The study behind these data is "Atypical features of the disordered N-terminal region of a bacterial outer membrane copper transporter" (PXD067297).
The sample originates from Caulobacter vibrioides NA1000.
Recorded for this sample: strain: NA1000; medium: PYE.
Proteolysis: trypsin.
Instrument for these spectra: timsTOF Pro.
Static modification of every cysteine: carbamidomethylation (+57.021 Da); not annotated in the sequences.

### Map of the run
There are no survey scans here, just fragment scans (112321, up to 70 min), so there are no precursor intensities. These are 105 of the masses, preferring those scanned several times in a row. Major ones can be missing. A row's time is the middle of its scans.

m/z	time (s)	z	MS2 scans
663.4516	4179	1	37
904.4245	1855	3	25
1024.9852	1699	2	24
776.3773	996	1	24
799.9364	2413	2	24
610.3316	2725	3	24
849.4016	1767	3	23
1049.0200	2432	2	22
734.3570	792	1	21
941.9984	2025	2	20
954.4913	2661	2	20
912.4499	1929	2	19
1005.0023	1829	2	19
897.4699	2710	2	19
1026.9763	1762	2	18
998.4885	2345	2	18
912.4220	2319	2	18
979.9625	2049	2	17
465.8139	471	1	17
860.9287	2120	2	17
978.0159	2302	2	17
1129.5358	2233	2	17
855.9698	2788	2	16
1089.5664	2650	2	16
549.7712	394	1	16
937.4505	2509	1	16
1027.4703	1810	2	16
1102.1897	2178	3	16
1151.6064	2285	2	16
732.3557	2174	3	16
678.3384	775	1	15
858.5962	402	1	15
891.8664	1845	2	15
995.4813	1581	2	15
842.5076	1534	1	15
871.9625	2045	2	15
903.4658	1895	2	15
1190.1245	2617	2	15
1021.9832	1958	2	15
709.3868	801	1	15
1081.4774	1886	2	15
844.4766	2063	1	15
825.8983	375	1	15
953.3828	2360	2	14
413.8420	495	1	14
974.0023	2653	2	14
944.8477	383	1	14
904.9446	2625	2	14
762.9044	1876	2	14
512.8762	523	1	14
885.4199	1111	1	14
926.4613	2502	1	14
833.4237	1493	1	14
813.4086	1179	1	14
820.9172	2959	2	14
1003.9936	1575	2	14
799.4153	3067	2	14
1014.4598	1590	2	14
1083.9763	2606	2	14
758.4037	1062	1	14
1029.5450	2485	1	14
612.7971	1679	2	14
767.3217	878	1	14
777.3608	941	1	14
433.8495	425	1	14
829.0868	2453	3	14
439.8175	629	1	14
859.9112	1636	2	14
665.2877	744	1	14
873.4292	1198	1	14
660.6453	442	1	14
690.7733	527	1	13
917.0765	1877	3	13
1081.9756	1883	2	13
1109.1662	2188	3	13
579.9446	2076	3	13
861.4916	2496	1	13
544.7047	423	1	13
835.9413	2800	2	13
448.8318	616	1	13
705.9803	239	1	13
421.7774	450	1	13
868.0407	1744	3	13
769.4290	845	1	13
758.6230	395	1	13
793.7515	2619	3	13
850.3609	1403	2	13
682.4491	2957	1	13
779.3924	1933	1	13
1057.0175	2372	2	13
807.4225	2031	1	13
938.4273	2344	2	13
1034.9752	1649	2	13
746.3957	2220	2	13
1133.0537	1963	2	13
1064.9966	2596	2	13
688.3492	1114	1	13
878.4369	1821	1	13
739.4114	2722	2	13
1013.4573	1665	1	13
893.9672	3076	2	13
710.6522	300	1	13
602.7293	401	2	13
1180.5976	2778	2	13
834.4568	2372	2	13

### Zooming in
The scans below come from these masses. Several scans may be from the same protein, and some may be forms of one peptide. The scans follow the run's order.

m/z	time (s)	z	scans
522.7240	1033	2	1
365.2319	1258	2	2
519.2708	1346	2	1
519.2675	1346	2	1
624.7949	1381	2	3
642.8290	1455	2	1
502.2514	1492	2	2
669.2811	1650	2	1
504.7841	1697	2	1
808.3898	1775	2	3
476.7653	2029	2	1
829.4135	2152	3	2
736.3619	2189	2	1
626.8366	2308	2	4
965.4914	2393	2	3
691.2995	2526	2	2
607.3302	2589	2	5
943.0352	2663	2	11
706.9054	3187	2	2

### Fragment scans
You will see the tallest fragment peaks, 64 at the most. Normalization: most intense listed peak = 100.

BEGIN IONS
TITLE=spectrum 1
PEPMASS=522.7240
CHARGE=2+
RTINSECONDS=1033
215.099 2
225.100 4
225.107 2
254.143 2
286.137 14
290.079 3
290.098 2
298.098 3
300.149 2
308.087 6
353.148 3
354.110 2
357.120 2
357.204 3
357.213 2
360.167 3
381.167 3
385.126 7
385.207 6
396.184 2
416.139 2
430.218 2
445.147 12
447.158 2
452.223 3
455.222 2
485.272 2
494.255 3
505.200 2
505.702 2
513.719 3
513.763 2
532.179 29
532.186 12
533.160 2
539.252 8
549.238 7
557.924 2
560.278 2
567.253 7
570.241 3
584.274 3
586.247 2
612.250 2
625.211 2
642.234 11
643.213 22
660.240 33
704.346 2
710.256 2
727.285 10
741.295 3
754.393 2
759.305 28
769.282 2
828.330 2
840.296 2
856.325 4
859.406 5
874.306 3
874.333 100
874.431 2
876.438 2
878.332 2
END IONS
Plausible peptides:
  GIDVQSHCE	secure, 99%
Protein: GTP cyclohydrolase 1 (folE, Q9AAY3)
Peak assignments: y2 +CE (308.087), y3 +H (445.147), y4 +S (532.179), y5 +Q (660.240), y6 +V (759.305), y7 +D (874.333), b3 +GID (286.137), b4 +V (385.207), y2-H2O (290.079), y5-H2O (642.234), y5-NH3 (643.213), y6-H2O (741.295), y7-H2O (856.325), a4 (357.213), precursor-H2O²⁺ (513.719), int. HC (298.098), int. SHC (385.126), int. VQSH (452.223)

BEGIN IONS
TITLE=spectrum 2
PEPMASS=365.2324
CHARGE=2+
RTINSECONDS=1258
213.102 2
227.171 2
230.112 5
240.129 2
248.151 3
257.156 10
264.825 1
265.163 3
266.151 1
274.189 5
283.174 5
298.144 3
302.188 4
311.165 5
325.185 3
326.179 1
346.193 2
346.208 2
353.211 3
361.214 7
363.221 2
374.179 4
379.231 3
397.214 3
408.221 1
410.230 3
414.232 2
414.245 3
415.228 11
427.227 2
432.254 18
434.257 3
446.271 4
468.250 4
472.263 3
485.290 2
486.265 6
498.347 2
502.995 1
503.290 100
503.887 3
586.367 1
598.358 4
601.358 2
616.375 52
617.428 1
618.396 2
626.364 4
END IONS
Plausible peptides:
  ILAASVR	secure, 99%
Protein: Probable transaldolase (tal, B8H6D3)
Peak assignments: y2 +VR (274.189), y3 +S (361.214), y4 +A (432.254), y5 +A (503.290), y6 +L (616.375), b2 +IL (227.171), y2-NH3 (257.156), y4-H2O (414.245), y4-NH3 (415.228), y5-H2O (485.290), y5-NH3 (486.265), y6-H2O (598.358), int. AAS (230.112)

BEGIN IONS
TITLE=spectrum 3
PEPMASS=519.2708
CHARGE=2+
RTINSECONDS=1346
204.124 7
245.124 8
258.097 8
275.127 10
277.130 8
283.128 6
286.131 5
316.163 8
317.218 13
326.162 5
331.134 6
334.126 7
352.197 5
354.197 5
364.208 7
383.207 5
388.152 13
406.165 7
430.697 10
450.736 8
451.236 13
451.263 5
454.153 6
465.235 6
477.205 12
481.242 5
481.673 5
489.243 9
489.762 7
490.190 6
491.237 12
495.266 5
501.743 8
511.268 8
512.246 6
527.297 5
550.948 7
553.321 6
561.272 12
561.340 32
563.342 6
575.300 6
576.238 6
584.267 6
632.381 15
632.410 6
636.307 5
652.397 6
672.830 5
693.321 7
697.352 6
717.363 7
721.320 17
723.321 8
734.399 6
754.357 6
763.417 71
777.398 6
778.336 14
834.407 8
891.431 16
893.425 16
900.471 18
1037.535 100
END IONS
Plausible peptides:
  HHMAPFLGK	secure, 99%
Protein: GTP cyclohydrolase 1 (folE, Q9AAY3)
Peak assignments: y3 +LGK (317.218), y5 +PF (561.340), y6 +A (632.381), y7 +M (763.417), y8 +H (900.471), y8²⁺ (450.736), b2 +HH (275.127), b3 +M (406.165), b4 +A (477.205), b6 +PF (721.320), b7 +L (834.407), b8 +G (891.431), b3-H2O (388.152), precursor (1037.535), int. APF (316.163)

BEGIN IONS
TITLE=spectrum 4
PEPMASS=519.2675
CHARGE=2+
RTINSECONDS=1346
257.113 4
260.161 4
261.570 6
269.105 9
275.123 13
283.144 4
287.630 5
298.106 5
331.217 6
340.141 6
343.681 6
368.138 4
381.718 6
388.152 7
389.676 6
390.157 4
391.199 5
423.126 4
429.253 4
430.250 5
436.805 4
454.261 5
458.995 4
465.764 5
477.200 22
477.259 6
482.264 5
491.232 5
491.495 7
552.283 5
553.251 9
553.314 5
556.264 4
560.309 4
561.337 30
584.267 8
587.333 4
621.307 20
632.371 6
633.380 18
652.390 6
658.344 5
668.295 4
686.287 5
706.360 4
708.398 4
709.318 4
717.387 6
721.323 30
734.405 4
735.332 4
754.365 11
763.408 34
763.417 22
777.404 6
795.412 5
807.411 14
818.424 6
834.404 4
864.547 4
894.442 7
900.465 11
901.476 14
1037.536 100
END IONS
Same precursor as scan 3 and at about the same time. The peaks in common include scan 3's b2, b4, b6, b7, y5, y6, y7 and y8.
Plausible peptides:
  HHMAPFLGK	secure, 99%
Protein: GTP cyclohydrolase 1 (folE, Q9AAY3)
Peak assignments: y5 (561.337), y6 +A (632.371), y7 +M (763.417), y8 +H (900.465), b2 +HH (275.123), b4 +MA (477.200), b5²⁺ +P (287.630), b6 +F (721.323), b7 +L (834.404), b2-H2O (257.113), b3-H2O (388.152), precursor (1037.536), int. HMA (340.141)

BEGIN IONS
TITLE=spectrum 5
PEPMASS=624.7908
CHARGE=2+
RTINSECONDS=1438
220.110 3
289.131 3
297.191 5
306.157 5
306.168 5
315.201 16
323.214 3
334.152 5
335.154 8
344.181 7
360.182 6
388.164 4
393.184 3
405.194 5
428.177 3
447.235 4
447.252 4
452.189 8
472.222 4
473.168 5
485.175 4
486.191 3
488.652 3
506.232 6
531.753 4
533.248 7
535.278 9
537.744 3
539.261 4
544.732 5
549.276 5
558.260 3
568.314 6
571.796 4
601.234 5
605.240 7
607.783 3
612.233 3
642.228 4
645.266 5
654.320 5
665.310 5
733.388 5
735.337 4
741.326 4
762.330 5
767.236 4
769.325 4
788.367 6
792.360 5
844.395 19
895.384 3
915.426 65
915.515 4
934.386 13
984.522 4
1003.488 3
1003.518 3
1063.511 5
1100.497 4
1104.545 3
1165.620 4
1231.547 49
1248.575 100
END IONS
Plausible peptides:
  WFAGYHGDPAK	secure, 99%
Protein: GTP cyclohydrolase 1 (folE, Q9AAY3)
Peak assignments: y3 +PAK (315.201), y8 (844.395), y9 +A (915.426), y10²⁺ +F (531.753), b2 +WF (334.152), b3 +A (405.194), b6 +GYH (762.330), b8 +GD (934.386), y3-H2O (297.191), a2 (306.157), precursor (1248.575)

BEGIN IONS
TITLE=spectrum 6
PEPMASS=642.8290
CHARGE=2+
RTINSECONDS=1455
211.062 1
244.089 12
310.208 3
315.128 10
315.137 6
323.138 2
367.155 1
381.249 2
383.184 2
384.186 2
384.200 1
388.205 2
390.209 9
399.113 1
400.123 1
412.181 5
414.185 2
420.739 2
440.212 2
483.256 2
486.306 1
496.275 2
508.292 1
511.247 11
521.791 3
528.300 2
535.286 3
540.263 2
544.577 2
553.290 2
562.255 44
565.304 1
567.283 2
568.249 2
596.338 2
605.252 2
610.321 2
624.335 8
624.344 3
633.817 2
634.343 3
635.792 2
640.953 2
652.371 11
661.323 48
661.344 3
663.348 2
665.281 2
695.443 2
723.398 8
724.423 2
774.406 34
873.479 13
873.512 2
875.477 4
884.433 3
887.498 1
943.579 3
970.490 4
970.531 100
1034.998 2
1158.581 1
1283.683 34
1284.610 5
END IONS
Plausible peptides:
  AGDAPVLVGDNTR	secure, 99%
Protein: UDP-glucose 4-epimerase (CCNA_02466, A0A0H3CAI7)
Peak assignments: y3 +NTR (390.209), y5 +GD (562.255), y6 +V (661.323), y7 +L (774.406), y8 +V (873.479), y9 +P (970.531), b3 +AGD (244.089), b4 +A (315.128), b5 +P (412.181), b6 +V (511.247), b7 +L (624.335), b8 +V (723.398), a5 (384.186), a6 (483.256), a7 (596.338), precursor-H2O²⁺ (633.817), int. PVL (310.208), int. APVL (381.249)

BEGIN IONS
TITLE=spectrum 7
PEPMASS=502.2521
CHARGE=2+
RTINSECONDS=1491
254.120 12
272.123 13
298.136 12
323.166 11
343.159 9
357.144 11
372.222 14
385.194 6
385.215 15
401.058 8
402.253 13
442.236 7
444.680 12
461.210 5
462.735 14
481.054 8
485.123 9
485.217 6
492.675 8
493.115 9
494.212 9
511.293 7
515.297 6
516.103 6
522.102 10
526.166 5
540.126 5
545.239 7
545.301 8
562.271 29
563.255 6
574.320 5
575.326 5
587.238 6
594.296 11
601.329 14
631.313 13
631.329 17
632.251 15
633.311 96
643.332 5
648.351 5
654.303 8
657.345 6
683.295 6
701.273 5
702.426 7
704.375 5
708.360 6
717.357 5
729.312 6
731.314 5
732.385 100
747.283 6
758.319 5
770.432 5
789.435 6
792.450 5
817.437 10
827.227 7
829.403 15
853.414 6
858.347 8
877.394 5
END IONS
Plausible peptides:
  DGVVACLGGR	secure, 99%
Protein: Imidazolonepropionase (hutI, B8H2S2)
Peak assignments: y4 (402.253), y5 +C (562.271), y6 +A (633.311), y7 +V (732.385), b3 +DGV (272.123), b5 +VA (442.236), b9 (829.403), y4-NH3 (385.215)

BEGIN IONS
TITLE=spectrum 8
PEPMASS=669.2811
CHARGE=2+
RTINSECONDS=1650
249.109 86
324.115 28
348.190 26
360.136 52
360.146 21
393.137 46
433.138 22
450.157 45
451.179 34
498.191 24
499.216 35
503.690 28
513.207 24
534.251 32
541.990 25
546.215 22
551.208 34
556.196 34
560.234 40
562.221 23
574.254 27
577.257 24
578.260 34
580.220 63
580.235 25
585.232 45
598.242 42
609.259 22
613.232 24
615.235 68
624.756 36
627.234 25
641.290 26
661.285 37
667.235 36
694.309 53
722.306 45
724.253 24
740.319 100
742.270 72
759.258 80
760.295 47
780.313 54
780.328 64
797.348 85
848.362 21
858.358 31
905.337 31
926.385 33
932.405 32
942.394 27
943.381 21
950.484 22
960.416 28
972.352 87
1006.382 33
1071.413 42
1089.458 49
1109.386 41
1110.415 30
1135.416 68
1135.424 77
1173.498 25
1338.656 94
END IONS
Plausible peptides:
  AIYDNYGYETE	secure, 99%
Protein: Probable transaldolase (tal, B8H6D3)
Peak assignments: y2 +TE (249.109), y5 +GYE (598.242), b3 +AIY (348.190), b5 +DN (577.257), b6 +Y (740.319), b7 +G (797.348), b8 +Y (960.416), b9 +E (1089.458), y3-H2O (360.136), y5-H2O (580.220), y8-H2O (972.352), y9-H2O (1135.424), b5-NH3 (560.234), b6-H2O (722.306), b7-NH3 (780.313), b8-H2O (942.394), b8-NH3 (943.381)

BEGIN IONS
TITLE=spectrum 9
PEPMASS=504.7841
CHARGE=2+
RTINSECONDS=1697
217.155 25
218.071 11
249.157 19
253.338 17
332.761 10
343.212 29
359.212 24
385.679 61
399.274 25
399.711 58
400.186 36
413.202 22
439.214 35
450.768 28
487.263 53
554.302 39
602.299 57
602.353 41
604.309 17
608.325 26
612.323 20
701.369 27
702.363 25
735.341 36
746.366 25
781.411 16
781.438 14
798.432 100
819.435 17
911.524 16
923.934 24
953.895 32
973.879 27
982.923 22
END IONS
Plausible peptides:
  PLPVQMAPR	secure, 99%
Protein: UDP-glucose 4-epimerase (CCNA_02466, A0A0H3CAI7)
Peak assignments: y3 +APR (343.212), y5 +QM (602.299), y6 +V (701.369), y7 +P (798.432), y7²⁺ (399.711), y8 +L (911.524), y7-NH3 (781.411)

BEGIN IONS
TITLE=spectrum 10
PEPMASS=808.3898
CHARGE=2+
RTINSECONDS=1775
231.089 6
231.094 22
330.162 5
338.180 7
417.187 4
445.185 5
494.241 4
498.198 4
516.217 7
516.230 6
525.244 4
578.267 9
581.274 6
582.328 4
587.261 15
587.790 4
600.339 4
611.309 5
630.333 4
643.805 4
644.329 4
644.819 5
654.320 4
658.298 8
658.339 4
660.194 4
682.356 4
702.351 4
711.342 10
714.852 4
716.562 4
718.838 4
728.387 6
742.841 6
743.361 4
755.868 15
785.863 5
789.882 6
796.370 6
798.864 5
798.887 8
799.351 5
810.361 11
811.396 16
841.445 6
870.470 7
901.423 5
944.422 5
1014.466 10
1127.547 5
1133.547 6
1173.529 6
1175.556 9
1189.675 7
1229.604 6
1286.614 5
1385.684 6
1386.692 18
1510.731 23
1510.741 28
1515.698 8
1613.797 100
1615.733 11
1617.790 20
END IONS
Plausible peptides:
  GVCGAAAATGQTQLVPD	probable, 90%
Protein: GAF domain-containing protein (CCNA_02362, A0A0H3CA94)
Peak assignments: y2 +PD (231.094), y3 +V (330.162), b5 (445.185), b6 +A (516.217), b7 +A (587.261), b8 +A (658.298), b11 +TGQ (944.422), b13 +TQ (1173.529), b14 +L (1286.614), b15 +V (1385.684)

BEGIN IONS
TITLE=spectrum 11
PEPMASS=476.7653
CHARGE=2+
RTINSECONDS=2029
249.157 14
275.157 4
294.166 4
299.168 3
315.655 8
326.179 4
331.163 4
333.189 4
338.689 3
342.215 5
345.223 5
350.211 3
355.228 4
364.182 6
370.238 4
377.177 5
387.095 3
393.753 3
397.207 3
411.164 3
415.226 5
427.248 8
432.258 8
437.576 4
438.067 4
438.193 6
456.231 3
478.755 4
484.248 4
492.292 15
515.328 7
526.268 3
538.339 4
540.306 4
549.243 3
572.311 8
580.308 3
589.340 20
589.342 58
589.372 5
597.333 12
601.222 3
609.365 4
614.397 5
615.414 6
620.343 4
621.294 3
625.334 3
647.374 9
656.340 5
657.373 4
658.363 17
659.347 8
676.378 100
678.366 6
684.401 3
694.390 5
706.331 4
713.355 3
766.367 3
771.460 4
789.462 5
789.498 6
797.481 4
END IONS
Plausible peptides:
  YISPFIGR	secure, 99%
Protein: Probable transaldolase (tal, B8H6D3)
Peak assignments: y3 +IGR (345.223), y4 +F (492.292), y5 +P (589.342), y6 +S (676.378), y6²⁺ (338.689), y7 +I (789.462), b3 +YIS (364.182), y5-NH3 (572.311), y6-H2O (658.363), y6-NH3 (659.347), y7-H2O (771.460), a2 (249.157)

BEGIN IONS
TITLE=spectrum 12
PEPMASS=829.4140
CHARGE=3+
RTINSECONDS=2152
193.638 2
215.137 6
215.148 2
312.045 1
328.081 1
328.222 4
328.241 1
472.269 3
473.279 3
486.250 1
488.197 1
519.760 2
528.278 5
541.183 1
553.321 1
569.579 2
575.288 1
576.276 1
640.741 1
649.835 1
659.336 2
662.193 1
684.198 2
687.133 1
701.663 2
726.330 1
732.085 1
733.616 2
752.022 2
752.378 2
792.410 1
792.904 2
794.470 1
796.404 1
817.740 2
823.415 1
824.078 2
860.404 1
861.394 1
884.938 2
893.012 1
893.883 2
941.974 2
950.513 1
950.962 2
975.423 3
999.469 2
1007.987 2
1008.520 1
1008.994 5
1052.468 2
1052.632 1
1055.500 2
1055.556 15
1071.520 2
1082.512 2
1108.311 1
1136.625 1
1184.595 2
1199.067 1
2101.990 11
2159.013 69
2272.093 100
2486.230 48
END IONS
Plausible peptides:
  TLIGSDDTTGLDLEPVQRPSKDE	probable, 90%
Protein: GTP cyclohydrolase 1 (folE, Q9AAY3)
Peak assignments: y9 (1055.556), y9²⁺ (528.278), y10 +E (1184.595), y18²⁺ (1007.987), y19 +S (2101.990), y20 +G (2159.013), y21 +I (2272.093), b2 +TL (215.137), b3 +I (328.222), b5 +GS (472.269), y9-NH3²⁺ (519.760), y18-NH3²⁺ (999.469), precursor-H2O³⁺ (823.415), precursor (2486.230)

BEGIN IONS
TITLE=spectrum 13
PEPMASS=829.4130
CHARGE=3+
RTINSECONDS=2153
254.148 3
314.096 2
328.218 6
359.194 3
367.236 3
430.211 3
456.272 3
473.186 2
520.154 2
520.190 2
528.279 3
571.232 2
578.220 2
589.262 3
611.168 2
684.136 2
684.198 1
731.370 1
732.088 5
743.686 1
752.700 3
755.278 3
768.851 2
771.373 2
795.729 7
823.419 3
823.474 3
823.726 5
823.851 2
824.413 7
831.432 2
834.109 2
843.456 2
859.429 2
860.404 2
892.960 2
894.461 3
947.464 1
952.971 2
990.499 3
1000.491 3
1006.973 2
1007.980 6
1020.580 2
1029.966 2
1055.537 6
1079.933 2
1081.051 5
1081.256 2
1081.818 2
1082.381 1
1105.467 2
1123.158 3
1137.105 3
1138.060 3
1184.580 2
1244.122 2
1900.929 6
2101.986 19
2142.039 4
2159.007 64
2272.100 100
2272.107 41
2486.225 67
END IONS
Same precursor as scan 12 and at about the same time. The peaks in common include scan 12's b3, y9, y9²⁺, y10, y18²⁺, y19, y20 and y21.
Plausible peptides:
  TLIGSDDTTGLDLEPVQRPSKDE	probable, 90%
Protein: GTP cyclohydrolase 1 (folE, Q9AAY3)
Peak assignments: y6 (731.370), y7 +Q (859.429), y7²⁺ (430.211), y9 +PV (1055.537), y9²⁺ (528.279), y10 +E (1184.580), y16²⁺ (892.960), y18²⁺ +DD (1007.980), y19 +S (2101.986), y20 +G (2159.007), y21 +I (2272.100), y22³⁺ +L (795.729), b3 +TLI (328.218), b4-H2O (367.236), b18-H2O²⁺ (947.464), precursor-H2O³⁺ (823.419), precursor-NH3³⁺ (823.726), precursor (2486.225)

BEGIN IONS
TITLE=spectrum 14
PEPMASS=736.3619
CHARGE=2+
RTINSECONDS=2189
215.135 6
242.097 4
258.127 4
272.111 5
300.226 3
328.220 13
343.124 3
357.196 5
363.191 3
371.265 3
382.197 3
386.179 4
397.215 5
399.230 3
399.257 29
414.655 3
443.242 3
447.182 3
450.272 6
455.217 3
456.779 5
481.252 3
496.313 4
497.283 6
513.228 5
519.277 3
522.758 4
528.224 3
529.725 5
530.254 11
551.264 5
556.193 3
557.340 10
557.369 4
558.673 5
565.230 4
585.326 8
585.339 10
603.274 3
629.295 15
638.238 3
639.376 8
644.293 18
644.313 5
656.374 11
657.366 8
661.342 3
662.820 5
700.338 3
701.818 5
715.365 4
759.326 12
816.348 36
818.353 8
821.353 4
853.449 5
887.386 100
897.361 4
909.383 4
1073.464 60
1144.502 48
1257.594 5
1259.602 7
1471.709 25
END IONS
Plausible peptides:
  TLLAWAGDNPERE	secure, 99%
Protein: GTP cyclohydrolase 1 (folE, Q9AAY3)
Peak assignments: y4 (530.254), y5 +N (644.293), y6 +D (759.326), y7 +G (816.348), y8 +A (887.386), y9 +W (1073.464), y10 +A (1144.502), y11 +L (1257.594), y11²⁺ (629.295), b2 +TL (215.135), b3 +L (328.220), b4 +A (399.257), b5 +W (585.339), b6 +A (656.374), y4-NH3 (513.228), y9-H2O²⁺ (528.224), a3 (300.226), a4 (371.265), a5 (557.340), precursor (1471.709), int. AWAG (386.179)

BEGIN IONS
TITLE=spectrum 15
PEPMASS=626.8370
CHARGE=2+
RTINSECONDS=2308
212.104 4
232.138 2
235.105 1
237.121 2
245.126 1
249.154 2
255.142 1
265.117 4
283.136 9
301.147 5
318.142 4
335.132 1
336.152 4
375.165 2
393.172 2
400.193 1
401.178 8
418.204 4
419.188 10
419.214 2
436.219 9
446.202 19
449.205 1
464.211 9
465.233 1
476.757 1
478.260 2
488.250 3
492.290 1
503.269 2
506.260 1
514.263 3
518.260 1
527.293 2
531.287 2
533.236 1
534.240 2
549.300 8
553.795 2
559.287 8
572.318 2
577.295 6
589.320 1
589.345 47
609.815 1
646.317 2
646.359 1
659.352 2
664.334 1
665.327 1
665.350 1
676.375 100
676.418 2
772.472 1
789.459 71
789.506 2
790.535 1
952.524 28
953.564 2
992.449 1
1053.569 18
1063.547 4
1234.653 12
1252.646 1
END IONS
Relative to scan 11, the neutral mass is about 300.14 Da heavier. The peaks in common include that scan's y4, y5, y6 and y7. Moved by the same mass: scan 11's b3 to 664.334 (b7 here).
Plausible peptides:
  AGATYISPFIGR	secure, 99%
Protein: Probable transaldolase (tal, B8H6D3)
Peak assignments: y2 +GR (232.138), y4 +FI (492.290), y5 +P (589.345), y6 +S (676.375), y7 +I (789.459), y8 +Y (952.524), y8²⁺ (476.757), y9 +T (1053.569), y9²⁺ (527.293), b4 (301.147), b5 +Y (464.211), b6 +I (577.295), b7 +S (664.334), y5-NH3 (572.318), y6-NH3 (659.352), y10-H2O²⁺ (553.795), b4-H2O (283.136), b5-H2O (446.202), b6-H2O (559.287), b7-H2O (646.317), a5 (436.219), a6 (549.300), int. TY-CO (237.121), int. PF (245.126), int. TY (265.117), int. ATY-H2O (318.142), int. ATY (336.152), int. TYIS (465.233)

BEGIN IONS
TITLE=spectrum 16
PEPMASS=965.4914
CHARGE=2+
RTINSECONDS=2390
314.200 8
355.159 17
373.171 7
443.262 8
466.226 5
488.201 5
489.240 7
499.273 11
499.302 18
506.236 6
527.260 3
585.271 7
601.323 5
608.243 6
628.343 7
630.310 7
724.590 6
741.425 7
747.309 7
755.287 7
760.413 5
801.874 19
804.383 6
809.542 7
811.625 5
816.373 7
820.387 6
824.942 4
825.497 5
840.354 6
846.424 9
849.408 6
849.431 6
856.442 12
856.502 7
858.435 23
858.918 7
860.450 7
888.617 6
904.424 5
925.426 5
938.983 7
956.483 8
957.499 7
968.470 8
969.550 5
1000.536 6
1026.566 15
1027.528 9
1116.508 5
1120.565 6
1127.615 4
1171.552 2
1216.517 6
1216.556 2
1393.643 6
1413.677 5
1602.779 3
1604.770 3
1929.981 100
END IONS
Against scan 12, the neutral mass is about 556.25 Da lighter. Shifted by that mass: that scan's y9 to 499.302 (y4 here), y10 to 628.343 (y5 here), y20 to 1602.779 (y15 here).
Plausible peptides:
  TLIGSDDTTGLDLEPVQR	secure, 99%
Protein: GTP cyclohydrolase 1 (folE, Q9AAY3)
Peak assignments: y4 (499.302), y5 +E (628.343), y6 +L (741.425), y7 +D (856.442), y8 +L (969.550), y9 +G (1026.566), y10 +T (1127.615), y15 (1602.779), y15²⁺ (801.874), y16²⁺ +I (858.435), b9 (904.424), y16-H2O²⁺ (849.431), b12-H2O (1171.552), b14-H2O (1413.677), precursor-H2O²⁺ (956.483), precursor (1929.981), int. IGSD (373.171)

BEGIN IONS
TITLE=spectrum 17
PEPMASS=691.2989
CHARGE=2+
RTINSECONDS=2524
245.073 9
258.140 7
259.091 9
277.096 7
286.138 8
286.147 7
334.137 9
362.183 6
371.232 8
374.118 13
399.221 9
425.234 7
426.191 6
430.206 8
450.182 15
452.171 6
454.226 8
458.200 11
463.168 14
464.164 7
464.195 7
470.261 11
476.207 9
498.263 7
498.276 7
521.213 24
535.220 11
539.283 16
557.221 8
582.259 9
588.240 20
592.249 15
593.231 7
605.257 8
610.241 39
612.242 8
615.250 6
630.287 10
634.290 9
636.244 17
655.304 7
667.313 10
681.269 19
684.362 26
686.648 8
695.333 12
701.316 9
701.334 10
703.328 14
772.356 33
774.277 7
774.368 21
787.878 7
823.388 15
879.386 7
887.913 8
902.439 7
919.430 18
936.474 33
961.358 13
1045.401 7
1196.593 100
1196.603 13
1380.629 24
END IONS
Plausible peptides:
  DGLIACAAFADEE	secure, 99%
Protein: Probable transaldolase (tal, B8H6D3)
Peak assignments: y2 +EE (277.096), y4 +AD (463.168), y5 +F (610.241), y6 +A (681.269), b3 +DGL (286.138), b4 +I (399.221), b5 +A (470.261), b6 +C (630.287), b7 +A (701.334), b8 +A (772.356), b9 +F (919.430), y2-H2O (259.091), y3-H2O (374.118), a3 (258.140), int. FAD (334.137)

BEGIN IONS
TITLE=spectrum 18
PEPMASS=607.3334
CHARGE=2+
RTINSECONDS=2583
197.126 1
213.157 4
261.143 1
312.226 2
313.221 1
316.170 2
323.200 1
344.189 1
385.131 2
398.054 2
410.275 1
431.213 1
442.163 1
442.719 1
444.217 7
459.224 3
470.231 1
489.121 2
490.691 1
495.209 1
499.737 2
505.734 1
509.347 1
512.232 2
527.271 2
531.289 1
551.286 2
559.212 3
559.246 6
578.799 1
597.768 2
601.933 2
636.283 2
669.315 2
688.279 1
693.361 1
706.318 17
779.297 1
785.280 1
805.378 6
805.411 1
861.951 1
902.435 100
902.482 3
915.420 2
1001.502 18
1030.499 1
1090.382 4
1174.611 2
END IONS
Plausible peptides:
  IVVPVFDPDGR	secure, 99%
Protein: GAF domain-containing protein (CCNA_02362, A0A0H3CA94)
Peak assignments: y4 (444.217), y5 +D (559.246), y6 +F (706.318), y7 +V (805.378), y8 +P (902.435), y9 +V (1001.502), b2 +IV (213.157), b3 +V (312.226), y8-H2O²⁺ (442.719), int. VP (197.126), int. DPDG (385.131), int. PVFD (459.224)

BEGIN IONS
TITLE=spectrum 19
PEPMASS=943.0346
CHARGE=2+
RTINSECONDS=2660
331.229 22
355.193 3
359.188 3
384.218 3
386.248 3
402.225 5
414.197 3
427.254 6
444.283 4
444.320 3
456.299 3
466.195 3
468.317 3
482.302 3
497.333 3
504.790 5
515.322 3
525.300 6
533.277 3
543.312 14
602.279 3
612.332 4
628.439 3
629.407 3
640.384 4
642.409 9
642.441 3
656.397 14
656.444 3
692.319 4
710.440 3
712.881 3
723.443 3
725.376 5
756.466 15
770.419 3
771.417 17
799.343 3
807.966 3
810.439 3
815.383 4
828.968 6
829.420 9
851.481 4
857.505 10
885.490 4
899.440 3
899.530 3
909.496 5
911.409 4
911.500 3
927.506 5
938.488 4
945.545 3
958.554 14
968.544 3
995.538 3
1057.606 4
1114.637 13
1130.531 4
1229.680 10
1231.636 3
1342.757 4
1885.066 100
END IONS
Plausible peptides:
  LASTGLIDGVTTNPTLIAK	secure, 99%
Protein: Probable transaldolase (tal, B8H6D3)
Peak assignments: y3 +IAK (331.229), y4 +L (444.320), y6 +PT (642.409), y7 +N (756.466), y8 +T (857.505), y9 +T (958.554), y10 +V (1057.606), y11 +G (1114.637), y12 +D (1229.680), y13 +I (1342.757), b6 (543.312), b7 +I (656.397), b8 +D (771.417), b10 +GV (927.506), b4-H2O (355.193), b6-H2O (525.300), b9-H2O (810.439), b10-H2O (909.496), precursor (1885.066), int. STGL (359.188), int. TTNP (414.197)

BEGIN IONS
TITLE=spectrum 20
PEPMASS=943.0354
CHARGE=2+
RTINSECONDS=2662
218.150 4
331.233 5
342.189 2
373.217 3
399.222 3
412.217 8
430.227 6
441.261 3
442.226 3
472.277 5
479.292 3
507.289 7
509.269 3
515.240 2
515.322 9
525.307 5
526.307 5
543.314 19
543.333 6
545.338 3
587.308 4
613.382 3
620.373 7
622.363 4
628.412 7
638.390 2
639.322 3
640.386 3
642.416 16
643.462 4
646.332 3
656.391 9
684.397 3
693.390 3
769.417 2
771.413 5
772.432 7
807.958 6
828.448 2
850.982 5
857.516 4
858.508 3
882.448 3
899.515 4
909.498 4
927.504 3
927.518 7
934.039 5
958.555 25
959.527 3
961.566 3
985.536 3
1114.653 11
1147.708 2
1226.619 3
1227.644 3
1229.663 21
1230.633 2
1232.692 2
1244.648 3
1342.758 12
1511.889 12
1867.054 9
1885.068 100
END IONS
Same precursor as scan 19 and at about the same time. Recurring here: that scan's b10, y3, y6, y8, y9, y11, y12 and y13.
Plausible peptides:
  LASTGLIDGVTTNPTLIAK	secure, 99%
Protein: Probable transaldolase (tal, B8H6D3)
Peak assignments: y2 +AK (218.150), y3 +I (331.233), y6 +PTL (642.416), y8 +TN (857.516), y9 +T (958.555), y11 +GV (1114.653), y12 +D (1229.663), y13 +I (1342.758), y17²⁺ (850.982), b5 (430.227), b6 +L (543.314), b7 +I (656.391), b8 +D (771.413), b9 +G (828.448), b10 +V (927.518), b5-H2O (412.217), b6-H2O (525.307), b7-H2O (638.390), b10-H2O (909.498), b13-NH3 (1226.619), a6 (515.322), a10 (899.515), precursor-H2O²⁺ (934.039), precursor (1885.068), int. GLID (399.222)

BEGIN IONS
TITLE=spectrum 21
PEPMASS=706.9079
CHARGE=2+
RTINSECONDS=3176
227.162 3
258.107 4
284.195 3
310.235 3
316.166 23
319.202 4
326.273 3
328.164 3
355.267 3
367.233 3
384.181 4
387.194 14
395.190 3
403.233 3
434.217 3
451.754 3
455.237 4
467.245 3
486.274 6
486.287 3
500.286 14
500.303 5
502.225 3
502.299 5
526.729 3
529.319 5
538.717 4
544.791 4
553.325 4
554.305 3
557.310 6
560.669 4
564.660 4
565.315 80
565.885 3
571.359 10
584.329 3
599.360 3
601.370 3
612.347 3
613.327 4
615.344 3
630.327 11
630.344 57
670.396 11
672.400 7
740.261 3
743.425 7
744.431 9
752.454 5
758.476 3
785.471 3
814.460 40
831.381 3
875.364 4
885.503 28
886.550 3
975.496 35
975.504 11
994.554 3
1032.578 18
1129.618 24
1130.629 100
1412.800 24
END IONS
Plausible peptides:
  LGLPFAAIPVDTAK	secure, 99%
Protein: Glutathione S-transferase (CCNA_03068, A0A0H3CAN7)
Peak assignments: y3 +TAK (319.202), y4 +D (434.217), y6 +PV (630.344), y7 +I (743.425), y8 +A (814.460), y9 +A (885.503), y10 +F (1032.578), y11 +P (1129.618), y11²⁺ (565.315), b3 +LGL (284.195), b6 +PFA (599.360), b7 +A (670.396), y6-H2O (612.347), y6-NH3 (613.327), a6 (571.359), int. PFA (316.166), int. FAAI (403.233), int. PFAAI (500.286)

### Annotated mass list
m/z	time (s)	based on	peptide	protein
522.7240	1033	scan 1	GIDVQSHCE	folE
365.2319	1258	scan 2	ILAASVR	tal
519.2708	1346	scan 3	HHMAPFLGK	folE
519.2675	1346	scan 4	HHMAPFLGK	folE
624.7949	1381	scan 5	WFAGYHGDPAK	folE
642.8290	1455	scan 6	AGDAPVLVGDNTR	UDP-glucose 4-epimerase (A0A0H3CAI7)
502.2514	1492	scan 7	DGVVACLGGR	hutI
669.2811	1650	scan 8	AIYDNYGYETE	tal
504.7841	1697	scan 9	PLPVQMAPR	UDP-glucose 4-epimerase (A0A0H3CAI7)
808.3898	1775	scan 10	GVCGAAAATGQTQLVPD	GAF domain-containing protein (A0A0H3CA94)
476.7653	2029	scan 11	YISPFIGR	tal
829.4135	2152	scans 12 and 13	TLIGSDDTTGLDLEPVQRPSKDE	folE
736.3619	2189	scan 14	TLLAWAGDNPERE	folE
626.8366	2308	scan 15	AGATYISPFIGR	tal
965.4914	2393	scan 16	TLIGSDDTTGLDLEPVQR	folE
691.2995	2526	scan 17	DGLIACAAFADEE	tal
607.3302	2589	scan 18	IVVPVFDPDGR	GAF domain-containing protein (A0A0H3CA94)
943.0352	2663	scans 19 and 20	LASTGLIDGVTTNPTLIAK	tal
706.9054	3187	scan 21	LGLPFAAIPVDTAK	Glutathione S-transferase (A0A0H3CAN7)

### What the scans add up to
- Scans 1, 3, 4, 5, 12, 13, 14 and 16: 6 peptides of GTP cyclohydrolase 1 (folE, Q9AAY3). These scans cover residues 9-31, 38-50, 66-76 and 96-113 of its 212 residues.
- Scans 2, 8, 11, 15, 17, 19 and 20: 6 peptides of Probable transaldolase (tal, B8H6D3). These scans cover residues 16-34, 89-101, 121-132 and 149-166 of its 217 residues.
- Scans 6 and 9: 2 peptides of UDP-glucose 4-epimerase (CCNA_02466, A0A0H3CAI7). These scans cover residues 273-281 and 283-295 of its 327 residues.
- Scans 10 and 18: 2 peptides of GAF domain-containing protein (CCNA_02362, A0A0H3CA94). These scans cover residues 88-104 and 122-132 of its 164 residues.